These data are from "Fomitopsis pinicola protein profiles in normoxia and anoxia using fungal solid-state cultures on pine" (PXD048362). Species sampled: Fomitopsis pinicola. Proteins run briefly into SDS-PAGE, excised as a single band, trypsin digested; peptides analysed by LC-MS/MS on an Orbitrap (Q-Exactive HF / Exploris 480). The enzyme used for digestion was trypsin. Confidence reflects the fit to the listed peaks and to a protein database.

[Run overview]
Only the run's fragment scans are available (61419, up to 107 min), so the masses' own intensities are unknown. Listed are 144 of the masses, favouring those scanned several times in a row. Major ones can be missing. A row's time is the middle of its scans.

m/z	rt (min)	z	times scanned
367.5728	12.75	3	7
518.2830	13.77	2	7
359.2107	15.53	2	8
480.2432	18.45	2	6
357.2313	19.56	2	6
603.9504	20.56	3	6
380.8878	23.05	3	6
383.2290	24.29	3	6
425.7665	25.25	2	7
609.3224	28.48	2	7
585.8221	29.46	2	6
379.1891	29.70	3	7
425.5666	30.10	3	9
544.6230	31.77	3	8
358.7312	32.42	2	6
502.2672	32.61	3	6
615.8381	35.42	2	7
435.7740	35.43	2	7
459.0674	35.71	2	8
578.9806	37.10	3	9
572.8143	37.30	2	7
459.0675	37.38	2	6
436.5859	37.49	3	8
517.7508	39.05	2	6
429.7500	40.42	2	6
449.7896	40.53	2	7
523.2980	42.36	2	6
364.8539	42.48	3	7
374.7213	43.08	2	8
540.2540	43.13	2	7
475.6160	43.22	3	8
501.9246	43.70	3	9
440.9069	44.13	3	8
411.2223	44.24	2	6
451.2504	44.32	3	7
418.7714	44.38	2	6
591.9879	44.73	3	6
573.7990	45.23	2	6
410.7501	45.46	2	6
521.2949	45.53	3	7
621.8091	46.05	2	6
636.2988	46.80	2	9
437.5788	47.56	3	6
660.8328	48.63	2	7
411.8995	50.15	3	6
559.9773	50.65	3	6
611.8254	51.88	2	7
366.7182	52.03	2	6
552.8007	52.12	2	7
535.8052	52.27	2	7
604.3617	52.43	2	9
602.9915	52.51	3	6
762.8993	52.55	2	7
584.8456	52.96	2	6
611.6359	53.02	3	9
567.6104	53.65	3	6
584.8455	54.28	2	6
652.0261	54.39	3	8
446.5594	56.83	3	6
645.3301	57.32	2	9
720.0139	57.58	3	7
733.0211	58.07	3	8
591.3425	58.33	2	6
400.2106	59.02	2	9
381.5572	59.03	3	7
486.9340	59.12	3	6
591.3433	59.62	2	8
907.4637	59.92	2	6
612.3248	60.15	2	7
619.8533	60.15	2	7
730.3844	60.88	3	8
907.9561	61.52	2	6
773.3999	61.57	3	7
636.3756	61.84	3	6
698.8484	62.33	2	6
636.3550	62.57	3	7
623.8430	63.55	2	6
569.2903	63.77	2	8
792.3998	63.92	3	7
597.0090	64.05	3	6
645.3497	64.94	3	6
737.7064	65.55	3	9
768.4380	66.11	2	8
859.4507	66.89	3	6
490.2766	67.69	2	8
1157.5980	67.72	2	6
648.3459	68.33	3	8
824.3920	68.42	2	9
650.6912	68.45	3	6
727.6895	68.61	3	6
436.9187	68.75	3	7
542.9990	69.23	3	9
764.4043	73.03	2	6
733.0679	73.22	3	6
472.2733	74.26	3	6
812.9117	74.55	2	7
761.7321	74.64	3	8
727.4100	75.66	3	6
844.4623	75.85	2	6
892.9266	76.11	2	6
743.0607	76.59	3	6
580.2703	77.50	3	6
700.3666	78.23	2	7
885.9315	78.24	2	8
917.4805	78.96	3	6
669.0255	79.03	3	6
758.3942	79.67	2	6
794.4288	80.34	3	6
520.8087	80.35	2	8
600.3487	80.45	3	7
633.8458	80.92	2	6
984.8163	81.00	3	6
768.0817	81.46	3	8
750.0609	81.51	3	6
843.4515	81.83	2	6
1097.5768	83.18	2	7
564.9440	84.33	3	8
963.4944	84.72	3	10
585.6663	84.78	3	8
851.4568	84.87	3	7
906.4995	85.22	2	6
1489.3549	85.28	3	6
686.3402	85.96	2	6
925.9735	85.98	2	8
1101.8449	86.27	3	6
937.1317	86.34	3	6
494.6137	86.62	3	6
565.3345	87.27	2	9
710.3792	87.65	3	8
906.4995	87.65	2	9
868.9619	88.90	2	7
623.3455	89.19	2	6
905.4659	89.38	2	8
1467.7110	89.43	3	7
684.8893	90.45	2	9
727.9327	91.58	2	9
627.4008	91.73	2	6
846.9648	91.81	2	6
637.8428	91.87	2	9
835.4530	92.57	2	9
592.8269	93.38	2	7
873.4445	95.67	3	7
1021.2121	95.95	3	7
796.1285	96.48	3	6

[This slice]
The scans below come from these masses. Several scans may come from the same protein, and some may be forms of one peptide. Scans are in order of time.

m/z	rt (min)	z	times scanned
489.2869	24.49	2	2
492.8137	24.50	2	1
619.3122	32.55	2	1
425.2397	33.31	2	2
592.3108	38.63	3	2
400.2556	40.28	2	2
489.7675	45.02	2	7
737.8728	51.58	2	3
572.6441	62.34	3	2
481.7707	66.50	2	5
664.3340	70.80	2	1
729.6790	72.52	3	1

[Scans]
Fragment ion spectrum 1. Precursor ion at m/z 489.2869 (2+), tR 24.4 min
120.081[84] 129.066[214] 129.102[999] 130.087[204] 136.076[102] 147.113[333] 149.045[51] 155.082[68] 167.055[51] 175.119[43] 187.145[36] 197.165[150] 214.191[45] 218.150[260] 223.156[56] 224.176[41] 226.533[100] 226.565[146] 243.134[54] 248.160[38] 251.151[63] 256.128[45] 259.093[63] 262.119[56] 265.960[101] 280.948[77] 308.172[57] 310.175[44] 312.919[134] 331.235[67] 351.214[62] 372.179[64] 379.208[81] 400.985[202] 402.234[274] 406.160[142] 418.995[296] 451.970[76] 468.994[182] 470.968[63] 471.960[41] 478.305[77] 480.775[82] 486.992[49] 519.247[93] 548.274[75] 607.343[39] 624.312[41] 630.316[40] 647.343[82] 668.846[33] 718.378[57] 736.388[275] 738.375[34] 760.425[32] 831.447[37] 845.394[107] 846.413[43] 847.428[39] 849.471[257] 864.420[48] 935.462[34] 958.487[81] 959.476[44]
Best hit: KIEEFIAK
Reliability: 99%
Protein: Uncharacterized protein (DAEQUDRAFT_768233, A0A165MWC7, Daedalea quercina)
Peak identities: 129.102 is y1-H2O, 147.113 is y1, 736.388 is y6, 218.150 is y2, 849.471 is y7, 130.087 is y1-NH3, 406.160 is int. EEF, 519.247 is int. IEEF, 120.081 is immonium F, 647.343 is b5, 480.775 is precursor-NH3 2+, 478.305 is y4, 331.235 is y3, 372.179 is int. IEE, 718.378 is y6-H2O, 214.191 is a2, 224.176 is b2-H2O, 630.316 is b5-NH3, 607.343 is y5, 760.425 is b6

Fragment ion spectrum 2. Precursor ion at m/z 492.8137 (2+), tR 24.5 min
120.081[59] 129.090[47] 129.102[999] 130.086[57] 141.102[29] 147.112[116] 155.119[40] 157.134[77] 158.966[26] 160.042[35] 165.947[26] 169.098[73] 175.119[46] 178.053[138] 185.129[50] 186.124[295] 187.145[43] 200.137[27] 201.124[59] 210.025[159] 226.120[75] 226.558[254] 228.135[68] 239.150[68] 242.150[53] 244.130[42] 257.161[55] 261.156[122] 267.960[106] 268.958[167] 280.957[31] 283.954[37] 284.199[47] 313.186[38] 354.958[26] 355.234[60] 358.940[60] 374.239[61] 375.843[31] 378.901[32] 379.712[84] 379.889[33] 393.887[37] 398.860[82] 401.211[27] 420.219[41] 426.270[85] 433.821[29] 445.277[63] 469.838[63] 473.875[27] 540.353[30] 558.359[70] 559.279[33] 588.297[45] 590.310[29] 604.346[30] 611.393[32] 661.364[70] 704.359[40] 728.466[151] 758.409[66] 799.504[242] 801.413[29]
Best hit: GKAGLLALNK
Reliability: 99%
Protein: ATP-citrate synthase (DAEQUDRAFT_811794, A0A165Q2G3, Daedalea quercina)
Peak identities: 129.102 is y1-H2O, 186.124 is b2, 799.504 is y8, 728.466 is y7, 261.156 is y2, 147.112 is y1, 169.098 is b2-NH3, 558.359 is y5, 239.150 is b3-H2O, 445.277 is y4, 374.239 is y3, 355.234 is int. AGLL, 130.086 is y1-NH3, 257.161 is b3, 242.150 is int. AGL, 284.199 is int. GLL, 244.130 is y2-NH3, 611.393 is b7, 540.353 is b6

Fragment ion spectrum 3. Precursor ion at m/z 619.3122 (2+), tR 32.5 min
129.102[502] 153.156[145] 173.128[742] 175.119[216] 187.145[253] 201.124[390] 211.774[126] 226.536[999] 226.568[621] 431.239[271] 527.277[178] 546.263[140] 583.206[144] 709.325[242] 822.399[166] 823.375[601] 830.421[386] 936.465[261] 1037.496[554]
Best hit: TVTLNYDAQGR
Reliability: 99%
Protein: RRM domain-containing protein (FOMPIDRAFT_1022944, S8FL32, Fomitopsis schrenkii)
Peak identities: 173.128 is a2, 823.375 is y7, 1037.496 is y9, 201.124 is b2, 431.239 is y4, 936.465 is y8, 709.325 is y6, 175.119 is y1, 546.263 is y5

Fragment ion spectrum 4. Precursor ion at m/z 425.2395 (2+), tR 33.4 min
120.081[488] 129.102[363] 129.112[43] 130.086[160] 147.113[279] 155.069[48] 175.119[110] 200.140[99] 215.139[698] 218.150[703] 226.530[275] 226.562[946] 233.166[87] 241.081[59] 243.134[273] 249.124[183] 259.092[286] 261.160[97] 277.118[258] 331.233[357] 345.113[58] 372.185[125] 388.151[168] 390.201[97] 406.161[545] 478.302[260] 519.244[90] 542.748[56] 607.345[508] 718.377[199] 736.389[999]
Compared with scan 1, the neutral mass is about 128.09 Da lighter. The peaks in common include scan 1's y1, y2, y3, y4, y5 and y6. Shifted by that mass: that scan's b5 to 519.244 (b4 here).
Best hit: IEEFIAK
Reliability: 99%
Protein: Uncharacterized protein (DAEQUDRAFT_768233, A0A165MWC7, Daedalea quercina)
Peak identities: 736.389 is y6, 218.150 is y2, 215.139 is a2, 406.161 is int. EEF, 607.345 is y5, 120.081 is immonium F, 129.102 is y1-H2O, 331.233 is y3, 259.092 is int. EE, 147.113 is y1, 243.134 is b2, 478.302 is y4, 277.118 is int. EF, 718.377 is y6-H2O, 249.124 is int. EF-CO, 388.151 is int. EEF-H2O, 130.086 is y1-NH3, 200.140 is y2-H2O, 390.201 is int. EFI, 261.160 is int. FI, 519.244 is b4, 233.166 is int. FI-CO, 241.081 is int. EE-H2O

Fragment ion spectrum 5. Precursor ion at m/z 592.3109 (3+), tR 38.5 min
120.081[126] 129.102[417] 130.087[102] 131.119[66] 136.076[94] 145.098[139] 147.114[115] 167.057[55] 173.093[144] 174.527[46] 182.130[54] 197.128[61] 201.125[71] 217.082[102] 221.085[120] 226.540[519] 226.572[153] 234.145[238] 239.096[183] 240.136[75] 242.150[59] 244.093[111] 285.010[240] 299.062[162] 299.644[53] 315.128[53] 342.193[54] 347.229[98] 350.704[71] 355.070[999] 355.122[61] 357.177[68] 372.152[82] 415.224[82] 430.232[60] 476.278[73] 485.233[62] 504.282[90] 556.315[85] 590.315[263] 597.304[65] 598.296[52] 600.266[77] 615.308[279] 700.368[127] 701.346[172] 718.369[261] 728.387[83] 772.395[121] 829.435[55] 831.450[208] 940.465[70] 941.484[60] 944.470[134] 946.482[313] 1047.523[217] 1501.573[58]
Best hit: ATKEGQITDLQNEISK
Reliability: 99%
Protein: Uncharacterized protein (DAEQUDRAFT_768233, A0A165MWC7, Daedalea quercina)
Peak identities: 129.102 is y1-H2O, 946.482 is y8, 615.308 is b6, 590.315 is y5, 718.369 is y6, 234.145 is y2, 1047.523 is y9, 831.450 is y7, 701.346 is y6-NH3, 173.093 is b2, 145.098 is a2, 944.470 is b9, 700.368 is y6-H2O, 147.114 is y1, 244.093 is int. NE, 217.082 is int. TD, 130.087 is y1-NH3, 347.229 is y3, 728.387 is b7, 372.152 is int. QNE, 415.224 is b8 2+, 476.278 is y4, 201.125 is int. IS, 357.177 is int. DLQ, 597.304 is b6-H2O, 485.233 is int. LQNE, 430.232 is b4, 242.150 is int. QI, 829.435 is b8, 315.128 is int. EGQ, 299.644 is b6-NH3 2+

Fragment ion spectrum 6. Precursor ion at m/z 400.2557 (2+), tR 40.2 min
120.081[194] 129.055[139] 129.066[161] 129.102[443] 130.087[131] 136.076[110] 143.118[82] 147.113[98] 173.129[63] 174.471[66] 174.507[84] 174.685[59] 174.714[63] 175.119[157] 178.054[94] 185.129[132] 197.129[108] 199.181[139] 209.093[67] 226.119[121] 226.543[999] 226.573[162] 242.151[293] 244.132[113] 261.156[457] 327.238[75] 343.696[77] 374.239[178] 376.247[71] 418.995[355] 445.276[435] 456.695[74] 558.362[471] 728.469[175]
Against scan 2, this peptide measures about 185.12 Da lighter. Recurring here: that scan's y1, y2, y3, y4, y5 and y7.
Best hit: AGLLALNK
Reliability: 99%
Protein: ATP-citrate synthase (DAEQUDRAFT_811794, A0A165Q2G3, Daedalea quercina)
Peak identities: 558.362 is y5, 261.156 is y2, 129.102 is y1-H2O, 445.276 is y4, 242.151 is b3, 374.239 is y3, 728.469 is y7, 129.066 is b2, 130.087 is y1-NH3, 244.132 is y2-NH3, 147.113 is y1

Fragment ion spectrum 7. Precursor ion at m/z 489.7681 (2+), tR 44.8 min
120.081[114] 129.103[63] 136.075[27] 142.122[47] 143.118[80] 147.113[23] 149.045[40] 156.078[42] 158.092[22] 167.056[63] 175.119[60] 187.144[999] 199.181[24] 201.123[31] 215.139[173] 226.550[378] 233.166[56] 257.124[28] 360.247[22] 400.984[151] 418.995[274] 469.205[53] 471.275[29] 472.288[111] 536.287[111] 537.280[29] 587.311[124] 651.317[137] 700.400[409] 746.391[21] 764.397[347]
Best hit: TIIDLM(+15.99)TR
Reliability: 98%
Protein: ATP-citrate synthase (DAEQUDRAFT_811794, A0A165Q2G3, Daedalea quercina)
Peak identities: 187.144 is a2, 700.400 is y6-CH4SO, 764.397 is y6, 215.139 is b2, 651.317 is y5, 587.311 is y5-CH4SO, 536.287 is y4, 472.288 is y4-CH4SO, 175.119 is y1, 158.092 is y1-NH3, 746.391 is y6-H2O

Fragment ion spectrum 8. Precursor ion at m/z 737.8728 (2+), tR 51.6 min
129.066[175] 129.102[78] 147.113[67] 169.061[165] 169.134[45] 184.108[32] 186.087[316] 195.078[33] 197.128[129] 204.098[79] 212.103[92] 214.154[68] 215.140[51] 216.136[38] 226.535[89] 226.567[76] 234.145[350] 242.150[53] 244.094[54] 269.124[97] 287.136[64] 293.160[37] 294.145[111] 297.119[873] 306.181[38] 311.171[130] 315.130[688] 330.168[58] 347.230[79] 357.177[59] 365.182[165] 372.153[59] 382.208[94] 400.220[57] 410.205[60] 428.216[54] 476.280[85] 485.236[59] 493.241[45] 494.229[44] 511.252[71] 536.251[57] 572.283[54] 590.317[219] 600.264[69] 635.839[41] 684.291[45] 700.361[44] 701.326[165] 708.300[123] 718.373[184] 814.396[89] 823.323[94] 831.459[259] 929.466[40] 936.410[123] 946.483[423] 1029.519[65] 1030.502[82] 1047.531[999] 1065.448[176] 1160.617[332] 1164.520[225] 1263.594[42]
Against scan 5, this peptide measures about 300.18 Da lighter. Shared peaks include that scan's y1, y2, y3, y5, y6, y7, y8 and y9. Moved by the same mass: scan 5's b6 to 315.130 (b3 here), b7 to 428.216 (b4 here).
Best hit: EGQITDLQNEISK
Reliability: 99%
Protein: Uncharacterized protein (DAEQUDRAFT_768233, A0A165MWC7, Daedalea quercina)
Peak identities: 1047.531 is y9, 297.119 is b3-H2O, 315.130 is b3, 946.483 is y8, 234.145 is y2, 1160.617 is y10, 186.087 is int. GQ, 831.459 is y7, 590.317 is y5, 718.373 is y6, 169.061 is b2-H2O, 197.128 is int. IT-H2O, 1030.502 is y9-NH3, 347.230 is y3, 129.102 is y1-H2O, 511.252 is b5-H2O, 214.154 is int. QI-CO, 147.113 is y1, 1029.519 is y9-H2O, 287.136 is a3, 410.205 is b4-H2O, 485.236 is int. LQNE, 372.153 is int. QNE, 357.177 is int. DLQ, 330.168 is int. ITD, 400.220 is a4, 244.094 is int. NE, 428.216 is b4, 242.150 is int. QI, 215.140 is int. IT, 700.361 is y6-H2O, 635.839 is y11-H2O 2+, 929.466 is y8-NH3, 216.136 is y2-H2O
Looks chimeric with: NPVVELDGDEMTR, 2+, precursor 737.85. Ions: 212.103 is b2, 311.171 is b3, 536.251 is y4, 708.300 is y6, 823.323 is y7, 936.410 is y8, 1065.448 is y9, 1164.520 is y10, 1263.594 is y11

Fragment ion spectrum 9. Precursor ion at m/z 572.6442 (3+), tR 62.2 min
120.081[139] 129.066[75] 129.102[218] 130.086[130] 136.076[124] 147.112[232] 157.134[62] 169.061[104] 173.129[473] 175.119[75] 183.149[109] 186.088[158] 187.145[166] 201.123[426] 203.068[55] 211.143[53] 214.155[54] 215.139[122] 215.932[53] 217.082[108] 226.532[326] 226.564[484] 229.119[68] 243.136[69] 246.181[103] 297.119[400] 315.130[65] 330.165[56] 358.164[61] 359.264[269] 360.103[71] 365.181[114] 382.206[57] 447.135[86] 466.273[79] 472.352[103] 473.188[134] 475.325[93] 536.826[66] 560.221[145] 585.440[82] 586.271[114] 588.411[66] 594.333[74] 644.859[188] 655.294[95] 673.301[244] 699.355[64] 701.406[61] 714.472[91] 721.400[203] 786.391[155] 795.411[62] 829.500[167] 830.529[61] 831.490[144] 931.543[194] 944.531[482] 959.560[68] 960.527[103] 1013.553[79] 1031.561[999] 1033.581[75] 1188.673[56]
Against scan 8, this peptide measures about 241.18 Da heavier. The peaks in common include scan 8's b3 and y1. Shifted by that mass: scan 8's y2 to 475.325 (y4 here), y3 to 588.411 (y5 here), y5 to 831.490 (y7 here), y6 to 959.560 (y8 here).
Best hit: EGQITDLQNEISKIK
Reliability: 99%
Protein: Uncharacterized protein (DAEQUDRAFT_768233, A0A165MWC7, Daedalea quercina)
Peak identities: 297.119 is b3-H2O, 147.112 is y1, 129.102 is y1-H2O, 644.859 is y11 2+, 831.490 is y7, 130.086 is y1-NH3, 169.061 is b2-H2O, 475.325 is y4, 594.333 is y10 2+, 959.560 is y8, 588.411 is y5, 536.826 is y9 2+, 315.130 is b3, 701.406 is y12 2+
Looks chimeric with: ISDDELILVK, 2+, precursor 572.83. Ions: 201.123 is b2, 246.181 is y2, 359.264 is y3, 472.352 is y4, 560.221 is b5, 673.301 is b6, 714.472 is y6, 786.391 is b7, 829.500 is y7, 944.531 is y8, 1031.561 is y9

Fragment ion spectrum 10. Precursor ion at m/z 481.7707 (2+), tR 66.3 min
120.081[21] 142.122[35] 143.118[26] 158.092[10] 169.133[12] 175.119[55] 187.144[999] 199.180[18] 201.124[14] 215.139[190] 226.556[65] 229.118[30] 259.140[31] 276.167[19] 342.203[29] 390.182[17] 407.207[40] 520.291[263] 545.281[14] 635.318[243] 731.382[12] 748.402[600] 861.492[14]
Relative to scan 7, the neutral mass is about 15.99 Da lighter. Recurring here: that scan's b2 and y1. Shifted by that mass: that scan's y4 to 520.291, y5 to 635.318, y6 to 748.402.
Best hit: TIIDLMTR
Reliability: 99%
Protein: ATP-citrate synthase (DAEQUDRAFT_811794, A0A165Q2G3, Daedalea quercina)
Peak identities: 187.144 is a2, 748.402 is y6, 520.291 is y4, 635.318 is y5, 215.139 is b2, 175.119 is y1, 407.207 is y3, 259.140 is y2-NH3, 229.118 is int. ID, 342.203 is int. IID, 276.167 is y2, 390.182 is y3-NH3, 861.492 is y7, 201.124 is int. ID-CO, 731.382 is y6-NH3, 158.092 is y1-NH3

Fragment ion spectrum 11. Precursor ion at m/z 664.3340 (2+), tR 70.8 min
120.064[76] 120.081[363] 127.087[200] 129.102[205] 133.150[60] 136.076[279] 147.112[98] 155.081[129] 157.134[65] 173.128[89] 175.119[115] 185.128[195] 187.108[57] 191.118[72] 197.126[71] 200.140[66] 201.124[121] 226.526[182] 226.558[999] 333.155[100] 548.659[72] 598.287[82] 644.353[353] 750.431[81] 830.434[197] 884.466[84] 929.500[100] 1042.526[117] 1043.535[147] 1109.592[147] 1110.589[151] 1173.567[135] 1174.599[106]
Best hit: GPPM(+15.99)VWPAPFGR
Reliability: 90%
Protein: ATP-citrate synthase (DAEQUDRAFT_811794, A0A165Q2G3, Daedalea quercina)
Peak identities: 120.081 is immonium F, 644.353 is y6, 127.087 is a2, 830.434 is y7, 1110.589 is y10-CH4SO M+1, 1109.592 is y10-CH4SO, 155.081 is b2, 175.119 is y1, 929.500 is y8

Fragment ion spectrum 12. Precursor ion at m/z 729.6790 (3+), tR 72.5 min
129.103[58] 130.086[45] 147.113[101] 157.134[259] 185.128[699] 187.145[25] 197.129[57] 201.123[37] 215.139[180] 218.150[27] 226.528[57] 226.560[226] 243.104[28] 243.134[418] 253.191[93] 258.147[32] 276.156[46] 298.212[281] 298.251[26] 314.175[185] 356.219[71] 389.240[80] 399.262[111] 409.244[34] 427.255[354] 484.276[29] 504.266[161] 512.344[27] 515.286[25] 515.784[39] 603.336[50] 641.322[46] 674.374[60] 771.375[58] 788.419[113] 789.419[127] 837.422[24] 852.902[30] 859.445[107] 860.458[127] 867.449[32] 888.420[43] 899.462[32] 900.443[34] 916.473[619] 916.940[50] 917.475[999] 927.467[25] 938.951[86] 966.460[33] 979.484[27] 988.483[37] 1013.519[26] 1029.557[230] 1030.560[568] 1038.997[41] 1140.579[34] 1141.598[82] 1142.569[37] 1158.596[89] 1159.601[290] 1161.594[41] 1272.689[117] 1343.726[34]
Best hit: DGDNILFTHEGGVDIGDVDAK
Reliability: 60%
Protein: ATP-citrate synthase (DAEQUDRAFT_811794, A0A165Q2G3, Daedalea quercina), if the peptide is right
Peak identities: 147.113 is y1, 771.375 is y15-H2O 2+, 129.103 is y1-H2O, 130.086 is y1-NH3, 201.123 is y2-NH3, 988.483 is y10, 218.150 is y2
Looks chimeric with: LALEIGANAVDLEK, 2+, precursor 728.41. Ions: 185.128 is b2, 276.156 is y2, 298.212 is b3, 389.240 is y3, 427.255 is b4, 504.266 is y4, 603.336 is y5, 674.374 is y6, 788.419 is y7, 916.473 is y9, 1029.557 is y10, 1158.596 is y11

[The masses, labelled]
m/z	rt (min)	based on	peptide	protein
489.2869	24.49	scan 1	KIEEFIAK	Uncharacterized protein (A0A165MWC7)
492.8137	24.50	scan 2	GKAGLLALNK	ATP-citrate synthase (A0A165Q2G3)
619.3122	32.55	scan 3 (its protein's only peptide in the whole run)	TVTLNYDAQGR	RRM domain-containing protein (S8FL32) (rests on one peptide)
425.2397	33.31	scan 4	IEEFIAK	Uncharacterized protein (A0A165MWC7)
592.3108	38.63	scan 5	ATKEGQITDLQNEISK	Uncharacterized protein (A0A165MWC7)
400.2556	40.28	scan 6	AGLLALNK	ATP-citrate synthase (A0A165Q2G3)
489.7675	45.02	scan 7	TIIDLM(+15.99)TR	ATP-citrate synthase (A0A165Q2G3)
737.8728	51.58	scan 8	EGQITDLQNEISK	Uncharacterized protein (A0A165MWC7)
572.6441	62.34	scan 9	EGQITDLQNEISKIK	Uncharacterized protein (A0A165MWC7)
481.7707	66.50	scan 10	TIIDLMTR	ATP-citrate synthase (A0A165Q2G3)
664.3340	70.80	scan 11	GPPM(+15.99)VWPAPFGR	ATP-citrate synthase (A0A165Q2G3)
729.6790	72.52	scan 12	DGDNILFTHEGGVDIGDVDAK (uncertain)	ATP-citrate synthase (A0A165Q2G3), if the peptide is right

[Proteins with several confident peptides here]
- Scans 1, 4, 5, 8 and 9: 5 peptides of Uncharacterized protein (DAEQUDRAFT_768233, A0A165MWC7, Daedalea quercina). These scans cover residues 146-153 and 276-293 of its 384 residues.
- Scans 2, 6, 7, 10 and 11: 4 peptides of ATP-citrate synthase (DAEQUDRAFT_811794, A0A165Q2G3, Daedalea quercina). These scans cover residues 81-90, 282-293 and 371-378 of its 1153 residues. Scan 12 may belong here too.